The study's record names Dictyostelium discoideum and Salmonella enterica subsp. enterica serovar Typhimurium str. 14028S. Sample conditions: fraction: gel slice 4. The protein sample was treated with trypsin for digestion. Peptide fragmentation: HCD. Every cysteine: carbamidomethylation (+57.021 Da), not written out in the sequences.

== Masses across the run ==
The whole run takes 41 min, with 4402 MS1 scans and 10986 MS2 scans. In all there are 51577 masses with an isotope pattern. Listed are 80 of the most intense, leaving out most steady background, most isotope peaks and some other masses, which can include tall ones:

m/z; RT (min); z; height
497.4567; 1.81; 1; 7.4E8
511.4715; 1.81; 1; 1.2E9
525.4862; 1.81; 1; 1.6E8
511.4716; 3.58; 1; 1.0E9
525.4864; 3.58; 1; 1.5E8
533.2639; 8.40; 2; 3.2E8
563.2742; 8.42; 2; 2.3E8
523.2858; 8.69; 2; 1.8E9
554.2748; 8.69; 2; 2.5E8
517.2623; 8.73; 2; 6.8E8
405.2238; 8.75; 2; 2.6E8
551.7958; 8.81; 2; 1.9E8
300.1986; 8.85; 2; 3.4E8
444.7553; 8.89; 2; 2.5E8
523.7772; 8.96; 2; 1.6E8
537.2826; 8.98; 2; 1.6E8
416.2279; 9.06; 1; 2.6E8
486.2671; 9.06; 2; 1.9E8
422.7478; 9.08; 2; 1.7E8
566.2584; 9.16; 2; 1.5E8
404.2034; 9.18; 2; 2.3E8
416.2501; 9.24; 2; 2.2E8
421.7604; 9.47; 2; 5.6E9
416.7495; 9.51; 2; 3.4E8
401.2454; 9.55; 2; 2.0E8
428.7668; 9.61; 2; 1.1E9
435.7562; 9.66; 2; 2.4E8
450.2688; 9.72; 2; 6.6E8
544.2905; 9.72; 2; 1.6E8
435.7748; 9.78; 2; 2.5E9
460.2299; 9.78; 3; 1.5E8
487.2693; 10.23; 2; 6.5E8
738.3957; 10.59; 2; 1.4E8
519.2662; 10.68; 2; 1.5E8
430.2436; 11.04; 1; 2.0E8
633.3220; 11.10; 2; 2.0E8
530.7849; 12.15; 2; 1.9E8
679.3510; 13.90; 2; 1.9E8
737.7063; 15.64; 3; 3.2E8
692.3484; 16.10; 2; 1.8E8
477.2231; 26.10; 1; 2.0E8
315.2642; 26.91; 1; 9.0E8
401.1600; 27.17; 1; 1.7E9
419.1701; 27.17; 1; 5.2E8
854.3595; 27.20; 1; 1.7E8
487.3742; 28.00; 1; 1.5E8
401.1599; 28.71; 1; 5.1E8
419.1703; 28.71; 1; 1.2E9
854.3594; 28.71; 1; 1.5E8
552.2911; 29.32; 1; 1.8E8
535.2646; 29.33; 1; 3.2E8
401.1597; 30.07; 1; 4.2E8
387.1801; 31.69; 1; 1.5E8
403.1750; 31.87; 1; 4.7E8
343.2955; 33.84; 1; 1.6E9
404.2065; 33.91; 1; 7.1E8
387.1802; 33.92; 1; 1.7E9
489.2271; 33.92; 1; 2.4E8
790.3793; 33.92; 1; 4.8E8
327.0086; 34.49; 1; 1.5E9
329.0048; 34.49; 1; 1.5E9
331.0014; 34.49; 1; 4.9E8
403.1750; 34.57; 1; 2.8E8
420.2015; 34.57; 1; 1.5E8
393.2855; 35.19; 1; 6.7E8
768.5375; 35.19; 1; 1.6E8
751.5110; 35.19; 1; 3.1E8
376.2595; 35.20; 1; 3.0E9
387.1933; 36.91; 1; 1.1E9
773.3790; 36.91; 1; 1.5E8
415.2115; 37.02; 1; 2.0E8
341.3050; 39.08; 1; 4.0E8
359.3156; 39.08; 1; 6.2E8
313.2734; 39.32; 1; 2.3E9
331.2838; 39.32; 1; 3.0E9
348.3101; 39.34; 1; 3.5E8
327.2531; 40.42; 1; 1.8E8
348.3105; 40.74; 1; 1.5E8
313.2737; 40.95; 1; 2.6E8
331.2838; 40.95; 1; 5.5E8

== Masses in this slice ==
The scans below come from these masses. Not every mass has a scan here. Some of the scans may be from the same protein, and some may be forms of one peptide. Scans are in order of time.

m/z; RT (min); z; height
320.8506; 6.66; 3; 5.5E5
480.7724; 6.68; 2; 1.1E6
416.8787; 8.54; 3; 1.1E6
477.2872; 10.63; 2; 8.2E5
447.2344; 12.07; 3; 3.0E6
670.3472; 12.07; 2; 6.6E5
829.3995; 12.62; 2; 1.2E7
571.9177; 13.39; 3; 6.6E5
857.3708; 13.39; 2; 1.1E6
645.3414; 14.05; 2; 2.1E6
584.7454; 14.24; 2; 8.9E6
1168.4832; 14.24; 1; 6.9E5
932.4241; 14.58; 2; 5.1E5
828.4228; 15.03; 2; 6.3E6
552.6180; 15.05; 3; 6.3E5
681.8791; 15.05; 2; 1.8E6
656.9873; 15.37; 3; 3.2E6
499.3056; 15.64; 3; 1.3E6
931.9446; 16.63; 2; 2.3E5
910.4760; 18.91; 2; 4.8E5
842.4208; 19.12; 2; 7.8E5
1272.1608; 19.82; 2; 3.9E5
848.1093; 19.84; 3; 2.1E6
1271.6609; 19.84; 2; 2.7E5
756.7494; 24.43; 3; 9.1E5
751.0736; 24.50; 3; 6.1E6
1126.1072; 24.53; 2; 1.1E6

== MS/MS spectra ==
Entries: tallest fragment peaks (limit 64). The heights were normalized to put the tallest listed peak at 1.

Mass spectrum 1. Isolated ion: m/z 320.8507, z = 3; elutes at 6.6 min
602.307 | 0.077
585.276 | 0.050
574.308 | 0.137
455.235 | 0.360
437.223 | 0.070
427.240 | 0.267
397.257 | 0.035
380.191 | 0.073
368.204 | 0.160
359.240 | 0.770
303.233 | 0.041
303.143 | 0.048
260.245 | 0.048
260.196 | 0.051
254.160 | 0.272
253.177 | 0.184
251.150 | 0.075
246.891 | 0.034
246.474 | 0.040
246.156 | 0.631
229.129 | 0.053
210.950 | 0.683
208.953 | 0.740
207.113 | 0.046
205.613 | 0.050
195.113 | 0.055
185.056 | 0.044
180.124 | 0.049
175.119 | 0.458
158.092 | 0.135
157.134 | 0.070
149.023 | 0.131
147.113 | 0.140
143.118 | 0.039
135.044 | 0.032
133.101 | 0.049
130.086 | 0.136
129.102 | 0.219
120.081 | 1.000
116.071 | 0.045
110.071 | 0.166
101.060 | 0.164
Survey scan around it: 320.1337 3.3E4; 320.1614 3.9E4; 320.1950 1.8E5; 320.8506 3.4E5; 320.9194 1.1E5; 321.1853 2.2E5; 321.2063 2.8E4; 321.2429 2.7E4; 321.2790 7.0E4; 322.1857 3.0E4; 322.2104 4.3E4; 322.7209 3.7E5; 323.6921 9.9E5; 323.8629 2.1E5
Match: RPNSFLAR (99%)
Peak annotations:
- y1, 175.119
- y2, 246.156
- y3, 359.240
- y3++, 180.124
- b2, 254.160
- b3, 368.204
- b4, 455.235
- b5, 602.307
- y1-NH3, 158.092
- y2-NH3, 229.129
- b4-H2O, 437.223
- b5-NH3, 585.276
- a4, 427.240
- a5, 574.308
- imm. F, 120.081

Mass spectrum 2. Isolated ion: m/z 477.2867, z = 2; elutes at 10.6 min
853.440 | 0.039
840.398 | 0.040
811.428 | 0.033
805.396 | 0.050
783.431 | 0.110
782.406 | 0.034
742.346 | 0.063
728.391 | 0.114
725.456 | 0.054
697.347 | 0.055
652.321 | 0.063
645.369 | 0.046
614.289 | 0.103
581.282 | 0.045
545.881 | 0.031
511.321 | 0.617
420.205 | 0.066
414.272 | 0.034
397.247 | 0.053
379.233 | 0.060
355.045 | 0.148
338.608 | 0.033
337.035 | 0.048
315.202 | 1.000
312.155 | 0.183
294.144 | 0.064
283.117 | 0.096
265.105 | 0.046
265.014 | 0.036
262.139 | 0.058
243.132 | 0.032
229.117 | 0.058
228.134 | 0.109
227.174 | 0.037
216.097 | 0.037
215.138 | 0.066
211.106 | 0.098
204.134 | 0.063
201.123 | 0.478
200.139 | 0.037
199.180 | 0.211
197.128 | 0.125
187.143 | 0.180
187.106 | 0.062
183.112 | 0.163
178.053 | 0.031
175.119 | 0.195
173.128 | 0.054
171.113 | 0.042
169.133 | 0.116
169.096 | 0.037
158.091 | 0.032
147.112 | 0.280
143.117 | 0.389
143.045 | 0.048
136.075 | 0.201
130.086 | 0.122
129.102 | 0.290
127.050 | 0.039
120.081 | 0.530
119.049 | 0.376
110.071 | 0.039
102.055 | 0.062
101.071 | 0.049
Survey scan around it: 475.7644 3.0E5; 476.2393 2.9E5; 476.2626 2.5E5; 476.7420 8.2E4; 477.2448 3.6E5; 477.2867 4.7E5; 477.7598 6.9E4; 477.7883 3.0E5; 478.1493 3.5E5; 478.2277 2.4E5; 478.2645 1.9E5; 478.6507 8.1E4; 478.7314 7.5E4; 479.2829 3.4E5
Match: EVTIPVPAK (98%)
Peak annotations:
- y1, 147.112
- y3, 315.202
- y4, 414.272
- y5, 511.321
- y7, 725.456
- b2, 229.117
- y1-H2O, 129.102
- y1-NH3, 130.086
- y2-H2O, 200.139
- y4-NH3, 397.247
- b2-H2O, 211.106
- b3-H2O, 312.155
- a1, 102.055
- a2, 201.123

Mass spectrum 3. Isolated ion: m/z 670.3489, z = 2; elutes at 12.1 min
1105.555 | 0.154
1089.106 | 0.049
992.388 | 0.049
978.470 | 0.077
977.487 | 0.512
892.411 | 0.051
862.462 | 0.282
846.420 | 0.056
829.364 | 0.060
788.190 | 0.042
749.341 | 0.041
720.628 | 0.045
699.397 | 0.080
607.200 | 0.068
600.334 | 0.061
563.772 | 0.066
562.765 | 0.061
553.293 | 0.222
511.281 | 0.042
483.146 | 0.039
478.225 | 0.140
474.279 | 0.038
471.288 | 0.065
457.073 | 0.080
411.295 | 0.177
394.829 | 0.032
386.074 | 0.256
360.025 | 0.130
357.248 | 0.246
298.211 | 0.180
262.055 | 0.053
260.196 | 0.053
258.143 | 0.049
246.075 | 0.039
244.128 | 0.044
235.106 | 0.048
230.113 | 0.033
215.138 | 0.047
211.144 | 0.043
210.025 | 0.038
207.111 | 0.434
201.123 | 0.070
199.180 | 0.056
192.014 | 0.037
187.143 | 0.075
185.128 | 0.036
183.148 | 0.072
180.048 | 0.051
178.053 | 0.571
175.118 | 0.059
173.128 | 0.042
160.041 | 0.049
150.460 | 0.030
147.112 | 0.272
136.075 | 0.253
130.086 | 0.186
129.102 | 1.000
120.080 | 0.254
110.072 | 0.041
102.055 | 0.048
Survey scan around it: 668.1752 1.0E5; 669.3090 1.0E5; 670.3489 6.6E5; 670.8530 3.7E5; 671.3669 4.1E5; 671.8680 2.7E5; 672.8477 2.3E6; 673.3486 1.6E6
Match: SFKDYVENPIK (99%)
Peak annotations:
- y1, 147.112
- y2, 260.196
- y3, 357.248
- y4, 471.288
- y5, 600.334
- y6, 699.397
- y7, 862.462
- y8, 977.487
- y9++, 553.293
- b2, 235.106
- b4, 478.225
- y1-H2O, 129.102
- y1-NH3, 130.086
- a2, 207.111
- internal PI-CO, 183.148
- internal PI, 211.144
- internal KD, 244.128
- imm. E, 102.055
- imm. F, 120.080
- imm. Y, 136.075

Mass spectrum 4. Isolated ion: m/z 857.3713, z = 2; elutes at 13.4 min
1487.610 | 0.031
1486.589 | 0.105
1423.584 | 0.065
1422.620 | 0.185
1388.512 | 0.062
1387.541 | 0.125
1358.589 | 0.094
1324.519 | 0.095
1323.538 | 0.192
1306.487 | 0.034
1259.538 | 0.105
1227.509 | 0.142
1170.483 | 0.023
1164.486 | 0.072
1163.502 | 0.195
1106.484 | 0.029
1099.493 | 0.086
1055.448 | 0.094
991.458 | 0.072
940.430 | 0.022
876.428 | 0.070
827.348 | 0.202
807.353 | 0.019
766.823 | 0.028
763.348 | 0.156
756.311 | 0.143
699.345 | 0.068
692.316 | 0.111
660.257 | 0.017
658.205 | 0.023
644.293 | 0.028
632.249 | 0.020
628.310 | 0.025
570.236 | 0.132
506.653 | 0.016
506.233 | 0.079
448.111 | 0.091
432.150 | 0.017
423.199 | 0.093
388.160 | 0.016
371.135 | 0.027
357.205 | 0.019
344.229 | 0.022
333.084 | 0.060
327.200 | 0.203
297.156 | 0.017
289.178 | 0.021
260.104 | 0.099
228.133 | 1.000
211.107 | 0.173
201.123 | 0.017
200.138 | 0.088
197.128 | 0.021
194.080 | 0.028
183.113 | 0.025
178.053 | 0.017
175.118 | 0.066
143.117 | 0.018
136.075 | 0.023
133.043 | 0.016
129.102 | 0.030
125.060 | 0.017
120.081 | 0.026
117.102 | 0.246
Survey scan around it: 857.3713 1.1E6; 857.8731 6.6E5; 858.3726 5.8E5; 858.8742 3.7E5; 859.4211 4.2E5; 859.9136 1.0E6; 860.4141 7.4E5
Match: VQVCGDDIAWM[+15.9949]TM[+15.9949]R (99%)
Peak annotations:
- y1, 175.118
- y3, 423.199
- y4, 570.236
- y5, 756.311
- y6, 827.348
- y7, 940.430
- y8, 1055.448
- y9, 1170.483
- y10, 1227.509
- y11, 1387.541
- y12, 1486.589
- b2, 228.133
- b3, 327.200
- y4-CH4SO, 506.233
- y5-CH4SO, 692.316
- y6-CH4SO, 763.348
- y7-CH4SO, 876.428
- y8-CH4SO, 991.458
- y9-CH4SO, 1106.484
- y10-CH4SO, 1163.502
- y11-CH4SO, 1323.538
- b2-NH3, 211.107
- a2, 200.138
- internal VC, 260.104
- internal CGD, 333.084
- internal QVC, 388.160
- internal VCGD, 432.150
- internal CGDD, 448.111
- imm. C(cam), 133.043

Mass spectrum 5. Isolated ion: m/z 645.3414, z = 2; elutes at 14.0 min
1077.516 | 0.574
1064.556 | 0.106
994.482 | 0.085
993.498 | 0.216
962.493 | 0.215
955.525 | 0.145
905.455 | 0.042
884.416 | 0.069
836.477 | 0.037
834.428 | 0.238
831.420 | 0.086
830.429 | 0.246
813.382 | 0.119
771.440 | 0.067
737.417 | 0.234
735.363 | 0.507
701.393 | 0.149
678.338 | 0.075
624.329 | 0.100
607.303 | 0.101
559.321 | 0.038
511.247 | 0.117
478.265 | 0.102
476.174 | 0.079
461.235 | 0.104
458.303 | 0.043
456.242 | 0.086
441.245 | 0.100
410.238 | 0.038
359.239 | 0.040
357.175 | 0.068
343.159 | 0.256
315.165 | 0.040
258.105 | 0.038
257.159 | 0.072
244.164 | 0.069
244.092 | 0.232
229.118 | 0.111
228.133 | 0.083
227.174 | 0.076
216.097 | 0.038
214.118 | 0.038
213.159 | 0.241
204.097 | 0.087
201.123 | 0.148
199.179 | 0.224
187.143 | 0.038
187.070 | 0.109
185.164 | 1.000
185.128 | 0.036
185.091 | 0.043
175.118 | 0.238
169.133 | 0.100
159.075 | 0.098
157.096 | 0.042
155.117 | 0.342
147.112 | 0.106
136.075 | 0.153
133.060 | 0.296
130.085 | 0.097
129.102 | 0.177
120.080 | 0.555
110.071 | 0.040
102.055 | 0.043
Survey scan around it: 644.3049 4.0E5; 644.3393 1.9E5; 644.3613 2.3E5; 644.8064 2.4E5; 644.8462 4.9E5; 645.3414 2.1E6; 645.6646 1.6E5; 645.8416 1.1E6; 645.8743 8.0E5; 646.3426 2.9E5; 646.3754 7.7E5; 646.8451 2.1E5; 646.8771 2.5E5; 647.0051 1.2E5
Match: VIDGAVGAEW[+31.9898]LK (90%)
Peak annotations:
- y1, 147.112
- y3, 478.265
- y4, 607.303
- y5, 678.338
- y6, 735.363
- y7, 834.428
- y8, 905.455
- y9, 962.493
- y10, 1077.516
- b2, 213.159
- b5, 456.242
- y1-H2O, 129.102
- y1-NH3, 130.085
- y3-NH3, 461.235
- a2, 185.164
- internal GAV, 228.133
- internal DGA, 244.092
- internal GAE, 258.105
- internal DGAV, 343.159
- internal IDGA, 357.175
- internal GAEW[+31.9898], 476.174
- imm. E, 102.055

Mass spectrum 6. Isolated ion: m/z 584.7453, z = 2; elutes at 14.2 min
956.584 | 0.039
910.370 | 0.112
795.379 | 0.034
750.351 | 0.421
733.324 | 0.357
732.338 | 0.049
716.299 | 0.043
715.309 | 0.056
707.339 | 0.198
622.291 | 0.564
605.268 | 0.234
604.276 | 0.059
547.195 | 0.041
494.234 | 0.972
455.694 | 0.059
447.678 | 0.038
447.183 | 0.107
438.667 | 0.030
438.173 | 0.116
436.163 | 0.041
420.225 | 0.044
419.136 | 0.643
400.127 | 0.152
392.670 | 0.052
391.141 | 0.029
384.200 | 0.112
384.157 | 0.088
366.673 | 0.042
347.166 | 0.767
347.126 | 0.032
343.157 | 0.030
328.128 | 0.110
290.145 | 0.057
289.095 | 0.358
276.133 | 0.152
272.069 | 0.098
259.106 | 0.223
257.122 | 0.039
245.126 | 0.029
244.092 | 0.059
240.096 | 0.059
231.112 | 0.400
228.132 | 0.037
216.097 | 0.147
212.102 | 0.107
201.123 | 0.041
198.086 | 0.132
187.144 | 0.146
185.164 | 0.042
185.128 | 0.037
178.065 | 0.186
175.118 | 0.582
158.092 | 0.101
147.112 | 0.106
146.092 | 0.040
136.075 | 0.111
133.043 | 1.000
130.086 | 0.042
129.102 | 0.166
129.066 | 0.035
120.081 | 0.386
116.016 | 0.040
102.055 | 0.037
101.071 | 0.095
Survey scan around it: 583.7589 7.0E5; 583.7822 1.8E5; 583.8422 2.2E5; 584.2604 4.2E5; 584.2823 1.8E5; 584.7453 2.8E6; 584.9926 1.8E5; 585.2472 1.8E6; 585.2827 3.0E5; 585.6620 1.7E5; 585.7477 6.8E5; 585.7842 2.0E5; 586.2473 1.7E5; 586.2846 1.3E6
Match: [-17.0265]-QFCQQFGDR (99%)
Peak annotations:
- y1, 175.118
- y2, 290.145
- y3, 347.166
- y4, 494.234
- y5, 622.291
- y6, 750.351
- y7++, 455.694
- b2, 259.106
- b3, 419.136
- b4, 547.195
- y1-NH3, 158.092
- y5-H2O, 604.276
- y5-NH3, 605.268
- y6-H2O, 732.338
- y6-NH3, 733.324
- y6-H2O++, 366.673
- y7-NH3++, 447.183
- a2, 231.112
- a3, 391.141
- internal QQ, 257.122
- internal QF, 276.133
- internal CQ, 289.095
- internal FCQ, 436.163
- imm. Q, 101.071
- imm. F, 120.081
- imm. C(cam), 133.043

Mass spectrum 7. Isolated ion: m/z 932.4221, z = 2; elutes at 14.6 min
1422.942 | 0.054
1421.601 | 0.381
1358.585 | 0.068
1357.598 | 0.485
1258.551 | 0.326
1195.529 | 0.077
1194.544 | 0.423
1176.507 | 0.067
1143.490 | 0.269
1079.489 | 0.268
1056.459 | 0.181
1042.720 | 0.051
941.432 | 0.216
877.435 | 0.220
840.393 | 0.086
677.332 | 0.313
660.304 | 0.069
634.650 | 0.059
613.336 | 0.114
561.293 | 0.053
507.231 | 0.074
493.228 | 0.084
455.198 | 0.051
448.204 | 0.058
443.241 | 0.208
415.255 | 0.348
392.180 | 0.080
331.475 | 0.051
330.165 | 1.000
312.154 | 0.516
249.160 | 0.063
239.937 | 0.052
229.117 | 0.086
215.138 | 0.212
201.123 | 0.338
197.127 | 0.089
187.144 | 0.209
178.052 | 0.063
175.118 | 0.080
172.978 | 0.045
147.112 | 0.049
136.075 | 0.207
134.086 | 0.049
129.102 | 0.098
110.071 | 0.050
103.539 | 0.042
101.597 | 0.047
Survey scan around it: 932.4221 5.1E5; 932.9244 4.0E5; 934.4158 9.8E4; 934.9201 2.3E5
Match: LTDIYDSDTYGLNAM[+15.9949]R (99%)
Peak annotations:
- y1, 175.118
- y4, 507.231
- y6, 677.332
- y7, 840.393
- y8, 941.432
- y9, 1056.459
- y10, 1143.490
- y11, 1258.551
- y12, 1421.601
- b2, 215.138
- b3, 330.165
- b4, 443.241
- b12, 1357.598
- y6-CH4SO, 613.336
- y6-NH3, 660.304
- b2-H2O, 197.127
- b3-H2O, 312.154
- a2, 187.144
- internal DI-CO, 201.123
- internal DI, 229.117
- internal DIY, 392.180
- imm. Y, 136.075

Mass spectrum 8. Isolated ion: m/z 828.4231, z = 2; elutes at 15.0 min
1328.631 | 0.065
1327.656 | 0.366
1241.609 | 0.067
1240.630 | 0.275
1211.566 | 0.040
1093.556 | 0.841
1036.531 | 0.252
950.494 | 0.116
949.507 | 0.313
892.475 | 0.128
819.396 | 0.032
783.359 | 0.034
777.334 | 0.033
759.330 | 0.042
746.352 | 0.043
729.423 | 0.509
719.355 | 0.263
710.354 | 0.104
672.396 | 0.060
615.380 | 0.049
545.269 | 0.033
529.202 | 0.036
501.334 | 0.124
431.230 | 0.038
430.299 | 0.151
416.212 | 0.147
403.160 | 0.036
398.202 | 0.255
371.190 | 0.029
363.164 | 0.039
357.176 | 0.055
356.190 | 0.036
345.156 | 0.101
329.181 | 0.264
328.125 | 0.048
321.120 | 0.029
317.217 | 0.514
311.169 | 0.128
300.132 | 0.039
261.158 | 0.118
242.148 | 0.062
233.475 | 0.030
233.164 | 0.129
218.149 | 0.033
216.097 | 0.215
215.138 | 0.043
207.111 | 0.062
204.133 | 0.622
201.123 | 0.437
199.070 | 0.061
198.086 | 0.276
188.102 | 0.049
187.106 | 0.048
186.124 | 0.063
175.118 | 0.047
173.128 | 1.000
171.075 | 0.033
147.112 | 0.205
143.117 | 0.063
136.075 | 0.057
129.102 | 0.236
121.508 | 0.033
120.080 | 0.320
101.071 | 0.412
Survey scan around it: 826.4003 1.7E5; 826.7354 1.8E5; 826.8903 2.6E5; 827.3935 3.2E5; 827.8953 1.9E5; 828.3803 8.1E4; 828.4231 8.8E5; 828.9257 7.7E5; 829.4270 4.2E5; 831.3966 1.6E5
Match: SIQSFGSGYGGNALLGK (99%)
Peak annotations:
- y1, 147.112
- y2, 204.133
- y3, 317.217
- y4, 430.299
- y5, 501.334
- y6, 615.380
- y7, 672.396
- y8, 729.423
- y9, 892.475
- y10, 949.507
- y11, 1036.531
- y12, 1093.556
- y13, 1240.630
- y14, 1327.656
- b2, 201.123
- b3, 329.181
- b4, 416.212
- y1-H2O, 129.102
- y2-H2O, 186.124
- y2-NH3, 187.106
- y15-H2O++, 719.355
- b3-H2O, 311.169
- b4-H2O, 398.202
- b5-H2O, 545.269
- b8-H2O, 746.352
- a2, 173.128
- internal QS-CO, 188.102
- internal QS-H2O, 198.086
- internal QS, 216.097
- internal IQ, 242.148
- internal QSF-H2O, 345.156
- internal GNAL, 356.190
- internal QSF, 363.164
- imm. Q, 101.071
- imm. F, 120.080
- imm. Y, 136.075

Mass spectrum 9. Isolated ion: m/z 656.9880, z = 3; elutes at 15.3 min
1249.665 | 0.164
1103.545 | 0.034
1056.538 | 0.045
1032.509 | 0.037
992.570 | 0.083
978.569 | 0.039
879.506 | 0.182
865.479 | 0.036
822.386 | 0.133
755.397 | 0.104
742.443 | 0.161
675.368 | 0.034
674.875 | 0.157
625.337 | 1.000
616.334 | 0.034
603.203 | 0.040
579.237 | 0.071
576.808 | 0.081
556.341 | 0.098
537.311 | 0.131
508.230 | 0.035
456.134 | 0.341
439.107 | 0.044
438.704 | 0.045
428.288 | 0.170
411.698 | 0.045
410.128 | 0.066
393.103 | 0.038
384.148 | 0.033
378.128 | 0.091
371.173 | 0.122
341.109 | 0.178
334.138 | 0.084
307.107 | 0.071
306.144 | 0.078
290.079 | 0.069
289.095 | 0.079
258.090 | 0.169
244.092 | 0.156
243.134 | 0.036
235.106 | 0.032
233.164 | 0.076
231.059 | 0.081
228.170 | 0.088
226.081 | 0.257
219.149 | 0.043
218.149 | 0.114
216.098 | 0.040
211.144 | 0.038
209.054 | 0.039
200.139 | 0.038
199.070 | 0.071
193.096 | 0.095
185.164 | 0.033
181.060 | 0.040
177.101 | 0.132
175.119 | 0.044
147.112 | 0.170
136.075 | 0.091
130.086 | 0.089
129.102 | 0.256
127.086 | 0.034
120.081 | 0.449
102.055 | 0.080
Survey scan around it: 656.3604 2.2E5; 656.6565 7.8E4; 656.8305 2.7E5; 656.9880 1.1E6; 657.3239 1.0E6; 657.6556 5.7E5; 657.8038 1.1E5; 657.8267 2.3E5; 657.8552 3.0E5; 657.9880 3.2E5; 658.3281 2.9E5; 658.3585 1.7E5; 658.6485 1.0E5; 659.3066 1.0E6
Match: ENDDFVPCLHSVGAPLAK (99%)
Peak annotations:
- y1, 147.112
- y2, 218.149
- y4, 428.288
- y6, 556.341
- y8, 742.443
- y9, 879.506
- y11++, 576.808
- y12, 1249.665
- y12++, 625.337
- y13++, 674.875
- b2, 244.092
- y1-H2O, 129.102
- y1-NH3, 130.086
- y2-H2O, 200.139
- y12-H2O++, 616.334
- b2-H2O, 226.081
- b3-H2O, 341.109
- b4-H2O, 456.134
- b5-H2O, 603.203
- a1, 102.055
- a2, 216.098
- internal PL, 211.144
- internal DD, 231.059
- internal PC, 258.090
- internal PCL, 371.173
- internal DDF, 378.128
- internal PCLH, 508.230
- imm. F, 120.081

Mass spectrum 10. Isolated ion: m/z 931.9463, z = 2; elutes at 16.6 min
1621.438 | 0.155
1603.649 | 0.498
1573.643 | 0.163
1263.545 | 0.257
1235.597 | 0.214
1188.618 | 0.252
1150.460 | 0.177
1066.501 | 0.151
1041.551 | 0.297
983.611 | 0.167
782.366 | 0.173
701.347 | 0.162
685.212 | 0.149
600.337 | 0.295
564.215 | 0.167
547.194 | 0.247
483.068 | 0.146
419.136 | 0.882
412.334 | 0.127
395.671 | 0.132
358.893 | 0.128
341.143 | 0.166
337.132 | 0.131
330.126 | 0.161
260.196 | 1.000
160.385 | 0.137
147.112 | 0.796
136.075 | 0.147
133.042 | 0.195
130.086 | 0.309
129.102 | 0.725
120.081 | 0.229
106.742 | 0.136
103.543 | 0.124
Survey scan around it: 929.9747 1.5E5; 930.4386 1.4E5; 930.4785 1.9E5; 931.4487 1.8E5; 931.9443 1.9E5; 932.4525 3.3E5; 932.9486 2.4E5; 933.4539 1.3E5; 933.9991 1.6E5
Compared with scan 6, this peptide measures about 694.40 Da heavier. Recurring here: scan 6's b3 and b4. Shifted by that mass: that scan's y3 to 1041.551 (y9 here), y4 to 1188.618 (y10 here).
Match: [-17.0265]-QFCQQFGDRLPNEIK (99%)
Peak annotations:
- y1, 147.112
- y2, 260.196
- y5, 600.337
- y9, 1041.551
- y10, 1188.618
- b3, 419.136
- b4, 547.194
- b9, 1150.460
- b10, 1263.545
- y1-H2O, 129.102
- y1-NH3, 130.086
- internal PNE, 341.143
- imm. F, 120.081
- imm. C(cam), 133.042

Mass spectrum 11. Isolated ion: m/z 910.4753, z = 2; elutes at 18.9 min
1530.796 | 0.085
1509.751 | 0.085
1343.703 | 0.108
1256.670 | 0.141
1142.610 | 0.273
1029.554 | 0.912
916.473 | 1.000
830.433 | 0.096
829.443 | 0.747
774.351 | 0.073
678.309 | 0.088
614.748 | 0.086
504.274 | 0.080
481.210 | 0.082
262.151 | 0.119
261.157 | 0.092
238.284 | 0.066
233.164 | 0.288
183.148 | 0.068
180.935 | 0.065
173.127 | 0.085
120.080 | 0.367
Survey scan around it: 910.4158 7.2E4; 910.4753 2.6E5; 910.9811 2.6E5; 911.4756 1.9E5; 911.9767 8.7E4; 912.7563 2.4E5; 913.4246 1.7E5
Match: LFSESNILSPVELESR (99%)
Peak annotations:
- y2, 262.151
- y4, 504.274
- y7, 829.443
- y8, 916.473
- y9, 1029.554
- y11, 1256.670
- y12, 1343.703
- b2, 261.157
- b6, 678.309
- b7-NH3, 774.351
- a2, 233.164
- imm. F, 120.080

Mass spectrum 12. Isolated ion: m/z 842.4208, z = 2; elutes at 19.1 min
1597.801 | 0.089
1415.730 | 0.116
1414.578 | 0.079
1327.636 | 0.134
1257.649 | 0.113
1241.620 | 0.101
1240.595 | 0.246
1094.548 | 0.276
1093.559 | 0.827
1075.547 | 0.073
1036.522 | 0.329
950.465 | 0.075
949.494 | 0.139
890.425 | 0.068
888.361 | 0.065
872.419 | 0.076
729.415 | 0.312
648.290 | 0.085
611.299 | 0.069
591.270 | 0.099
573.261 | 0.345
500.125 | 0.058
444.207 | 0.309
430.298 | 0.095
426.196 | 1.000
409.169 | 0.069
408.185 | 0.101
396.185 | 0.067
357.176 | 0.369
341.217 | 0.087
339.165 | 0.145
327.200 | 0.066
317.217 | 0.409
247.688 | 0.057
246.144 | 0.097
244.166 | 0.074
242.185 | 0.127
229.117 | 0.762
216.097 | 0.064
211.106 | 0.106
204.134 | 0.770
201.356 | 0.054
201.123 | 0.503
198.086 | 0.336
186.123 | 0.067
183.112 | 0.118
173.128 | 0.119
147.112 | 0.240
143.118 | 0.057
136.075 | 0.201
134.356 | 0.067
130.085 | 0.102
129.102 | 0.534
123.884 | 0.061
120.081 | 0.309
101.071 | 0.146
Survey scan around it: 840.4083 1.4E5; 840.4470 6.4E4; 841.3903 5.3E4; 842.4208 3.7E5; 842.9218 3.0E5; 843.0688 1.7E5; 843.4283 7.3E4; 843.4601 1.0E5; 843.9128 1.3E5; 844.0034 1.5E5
Against scan 8, this peptide measures about 28.00 Da heavier. The peaks in common include scan 8's y2, y3, y4, y8, y10, y11, y12 and y14. Moved by the same mass: scan 8's b2 to 229.117, b3 to 357.176, b4 to 444.207.
Match: [+27.9949]-SIQSFGSGYGGNALLGK (75%) or S[+27.9949]IQSFGSGYGGNALLGK (10%)
The peaks do not settle the modification site.
Peak annotations (top candidate):
- y1, 147.112
- y2, 204.134
- y3, 317.217
- y4, 430.298
- y8, 729.415
- y10, 949.494
- y11, 1036.522
- y12, 1093.559
- y14, 1327.636
- b2, 229.117
- b3, 357.176
- b4, 444.207
- b5, 591.270
- b6, 648.290
- y1-H2O, 129.102
- y1-NH3, 130.085
- y2-H2O, 186.123
- y12-H2O, 1075.547
- b2-H2O, 211.106
- b3-H2O, 339.165
- b4-H2O, 426.196
- b5-H2O, 573.261
- a2, 201.123
- internal QS-H2O, 198.086
- internal QS, 216.097
- imm. Q, 101.071
- imm. F, 120.081
- imm. Y, 136.075

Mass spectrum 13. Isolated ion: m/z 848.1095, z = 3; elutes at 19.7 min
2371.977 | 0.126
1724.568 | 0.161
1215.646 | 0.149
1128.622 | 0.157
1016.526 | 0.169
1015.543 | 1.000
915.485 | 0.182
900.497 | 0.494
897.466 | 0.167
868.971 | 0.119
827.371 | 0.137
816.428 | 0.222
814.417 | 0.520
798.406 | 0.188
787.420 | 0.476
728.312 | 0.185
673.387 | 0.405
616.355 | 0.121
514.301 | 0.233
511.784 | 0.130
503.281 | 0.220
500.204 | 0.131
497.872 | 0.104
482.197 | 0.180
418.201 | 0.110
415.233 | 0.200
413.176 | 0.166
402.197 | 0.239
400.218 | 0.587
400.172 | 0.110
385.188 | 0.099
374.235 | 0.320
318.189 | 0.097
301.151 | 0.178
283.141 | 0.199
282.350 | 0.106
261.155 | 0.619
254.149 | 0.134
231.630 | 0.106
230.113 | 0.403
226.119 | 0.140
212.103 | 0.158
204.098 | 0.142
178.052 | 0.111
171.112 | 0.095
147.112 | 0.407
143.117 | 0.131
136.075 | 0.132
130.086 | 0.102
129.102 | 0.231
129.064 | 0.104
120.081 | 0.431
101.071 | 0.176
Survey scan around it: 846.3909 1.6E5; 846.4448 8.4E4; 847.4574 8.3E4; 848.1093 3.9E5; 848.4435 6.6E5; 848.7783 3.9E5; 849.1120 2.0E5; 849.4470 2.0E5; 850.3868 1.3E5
Match: ATQTPIGFVPSNNSIDLNGLEINK (99%)
Peak annotations:
- y1, 147.112
- y2, 261.155
- y3, 374.235
- y4, 503.281
- y5, 616.355
- y6, 673.387
- y7, 787.420
- y8, 900.497
- y9, 1015.543
- y10, 1128.622
- y11, 1215.646
- y15++, 814.417
- b3, 301.151
- b4, 402.197
- b8, 816.428
- b9, 915.485
- y1-H2O, 129.102
- y1-NH3, 130.086
- b3-H2O, 283.141
- b8-H2O, 798.406
- b9-H2O, 897.466
- internal IG-CO, 143.117
- internal IG, 171.112
- internal TQ-H2O, 212.103
- internal TQ, 230.113
- internal PSNN, 413.176
- internal PIGF, 415.233
- internal PIGFV, 514.301
- imm. Q, 101.071
- imm. F, 120.081

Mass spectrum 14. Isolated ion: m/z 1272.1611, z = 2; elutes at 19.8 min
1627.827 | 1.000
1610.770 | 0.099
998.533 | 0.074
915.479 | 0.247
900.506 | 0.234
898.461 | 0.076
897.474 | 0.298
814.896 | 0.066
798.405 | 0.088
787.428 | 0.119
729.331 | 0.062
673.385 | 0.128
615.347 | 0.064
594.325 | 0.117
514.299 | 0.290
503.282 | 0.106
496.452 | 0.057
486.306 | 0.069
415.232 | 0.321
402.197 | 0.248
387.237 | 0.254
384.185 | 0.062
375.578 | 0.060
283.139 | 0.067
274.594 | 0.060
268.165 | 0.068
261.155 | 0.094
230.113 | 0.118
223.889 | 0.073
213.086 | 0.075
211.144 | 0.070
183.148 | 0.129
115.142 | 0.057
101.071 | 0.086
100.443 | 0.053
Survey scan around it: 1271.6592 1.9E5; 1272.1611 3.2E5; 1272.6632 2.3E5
Match: ATQTPIGFVPSNNSIDLNGLEINK selected as M+1 (90%)
Peak annotations:
- y2, 261.155
- y4, 503.282
- y6, 673.385
- y7, 787.428
- y8, 900.506
- y15, 1627.827
- b4, 402.197
- b9, 915.479
- b3-H2O, 283.139
- b4-H2O, 384.185
- b6-H2O, 594.325
- b8-H2O, 798.405
- b9-H2O, 897.474
- b9-NH3, 898.461
- internal PI-CO, 183.148
- internal PI, 211.144
- internal TQ, 230.113
- internal PIG, 268.165
- internal PIGF, 415.232
- internal PIGFV, 514.299
- imm. Q, 101.071

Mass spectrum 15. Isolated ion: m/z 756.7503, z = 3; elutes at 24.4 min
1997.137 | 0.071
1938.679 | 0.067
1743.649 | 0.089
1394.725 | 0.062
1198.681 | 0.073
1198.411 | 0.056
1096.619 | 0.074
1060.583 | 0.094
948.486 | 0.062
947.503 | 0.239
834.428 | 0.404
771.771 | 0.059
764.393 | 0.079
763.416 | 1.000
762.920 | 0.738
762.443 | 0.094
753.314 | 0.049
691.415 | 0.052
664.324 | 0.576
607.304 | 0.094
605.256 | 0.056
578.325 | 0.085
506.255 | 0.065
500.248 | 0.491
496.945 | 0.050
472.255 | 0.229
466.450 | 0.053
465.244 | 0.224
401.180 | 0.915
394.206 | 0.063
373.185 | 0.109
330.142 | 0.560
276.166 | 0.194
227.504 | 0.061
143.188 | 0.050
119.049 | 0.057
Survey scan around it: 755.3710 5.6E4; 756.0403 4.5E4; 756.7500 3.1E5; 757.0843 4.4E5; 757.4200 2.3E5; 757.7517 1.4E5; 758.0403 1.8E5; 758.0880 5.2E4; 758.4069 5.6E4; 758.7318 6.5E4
Match: QFAAVINPPQAAILAVGTTETR (90%)
Peak annotations:
- y2, 276.166
- y4, 506.255
- y5, 607.304
- y6, 664.324
- y8, 834.428
- y9, 947.503
- y15++, 762.920
- b3-NH3, 330.142
- b4-NH3, 401.180
- b5-NH3, 500.248
- internal PPQA, 394.206
- internal PPQAA, 465.244
- internal PPQAAI, 578.325
- y15++ isotope, 763.416

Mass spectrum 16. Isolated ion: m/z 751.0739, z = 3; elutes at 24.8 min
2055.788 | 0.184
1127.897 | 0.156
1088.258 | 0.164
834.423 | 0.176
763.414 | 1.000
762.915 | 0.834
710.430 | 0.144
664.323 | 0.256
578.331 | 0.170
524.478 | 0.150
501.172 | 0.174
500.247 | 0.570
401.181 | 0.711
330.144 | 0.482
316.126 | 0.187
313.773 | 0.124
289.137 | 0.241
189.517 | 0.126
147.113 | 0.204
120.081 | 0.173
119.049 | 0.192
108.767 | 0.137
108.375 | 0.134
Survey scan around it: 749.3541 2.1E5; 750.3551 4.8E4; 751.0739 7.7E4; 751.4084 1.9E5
Against scan 15, this peptide measures about 17.03 Da lighter. Recurring here: that scan's y6, y8 and y15++.
Match: [-17.0265]-QFAAVINPPQAAILAVGTTETR (90%)
Peak annotations:
- y6, 664.323
- y8, 834.423
- y15++, 762.915
- b3, 330.144
- b4, 401.181
- b5, 500.247
- imm. F, 120.081
- y15++ isotope, 763.414

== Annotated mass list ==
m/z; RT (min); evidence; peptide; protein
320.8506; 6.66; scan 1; RPNSFLAR; pck2
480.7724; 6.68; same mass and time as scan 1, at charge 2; RPNSFLAR; pck2
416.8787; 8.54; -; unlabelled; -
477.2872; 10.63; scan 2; EVTIPVPAK; psmD2
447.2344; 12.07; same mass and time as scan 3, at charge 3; SFKDYVENPIK; pdhC
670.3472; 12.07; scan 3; SFKDYVENPIK; pdhC
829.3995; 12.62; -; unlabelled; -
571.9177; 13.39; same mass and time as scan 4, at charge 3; VQVCGDDIAWM[+15.9949]TM[+15.9949]R; pck2
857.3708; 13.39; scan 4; VQVCGDDIAWM[+15.9949]TM[+15.9949]R; pck2
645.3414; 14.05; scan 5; VIDGAVGAEW[+31.9898]LK; pdhC
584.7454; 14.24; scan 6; [-17.0265]-QFCQQFGDR; pck2
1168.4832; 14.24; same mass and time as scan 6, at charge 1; [-17.0265]-QFCQQFGDR; pck2
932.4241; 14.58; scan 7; LTDIYDSDTYGLNAM[+15.9949]R; glnA3
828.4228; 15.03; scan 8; SIQSFGSGYGGNALLGK; pck2
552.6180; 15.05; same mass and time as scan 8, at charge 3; SIQSFGSGYGGNALLGK; pck2
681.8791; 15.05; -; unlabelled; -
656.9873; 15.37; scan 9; ENDDFVPCLHSVGAPLAK; pck2
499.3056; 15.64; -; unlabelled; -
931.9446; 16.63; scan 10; [-17.0265]-QFCQQFGDRLPNEIK; pck2
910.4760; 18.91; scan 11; LFSESNILSPVELESR; glnA3
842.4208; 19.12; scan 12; [+27.9949]-SIQSFGSGYGGNALLGK (site uncertain); pck2
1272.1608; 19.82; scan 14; ATQTPIGFVPSNNSIDLNGLEINK selected as M+1; pck2
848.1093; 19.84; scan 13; ATQTPIGFVPSNNSIDLNGLEINK; pck2
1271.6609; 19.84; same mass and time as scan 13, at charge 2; ATQTPIGFVPSNNSIDLNGLEINK; pck2
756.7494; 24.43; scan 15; QFAAVINPPQAAILAVGTTETR; pdhC
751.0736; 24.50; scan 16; [-17.0265]-QFAAVINPPQAAILAVGTTETR; pdhC
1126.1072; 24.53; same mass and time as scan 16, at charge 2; [-17.0265]-QFAAVINPPQAAILAVGTTETR; pdhC

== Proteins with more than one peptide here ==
- Scans 1, 4, 6, 8, 9, 10, 12, 13 and 14: 7 peptides of Phosphoenolpyruvate carboxykinase [GTP], mitochondrial (pck2, Q869Z4). These scans cover residues 103-110, 209-226, 249-265, 327-340, 580-603 and 626-640 of its 653 residues.
- Scans 3, 5, 15 and 16: 3 peptides of Dihydrolipoyllysine-residue acetyltransferase component of pyruvate dehydrogenase complex, mitochondrial (pdhC, P36413). These scans cover residues 562-583 and 610-632 of its 635 residues.
- Scans 7 and 11: 2 peptides of Type-3 glutamine synthetase (glnA3, Q54WR9). These scans cover residues 31-46 and 579-594 of its 735 residues.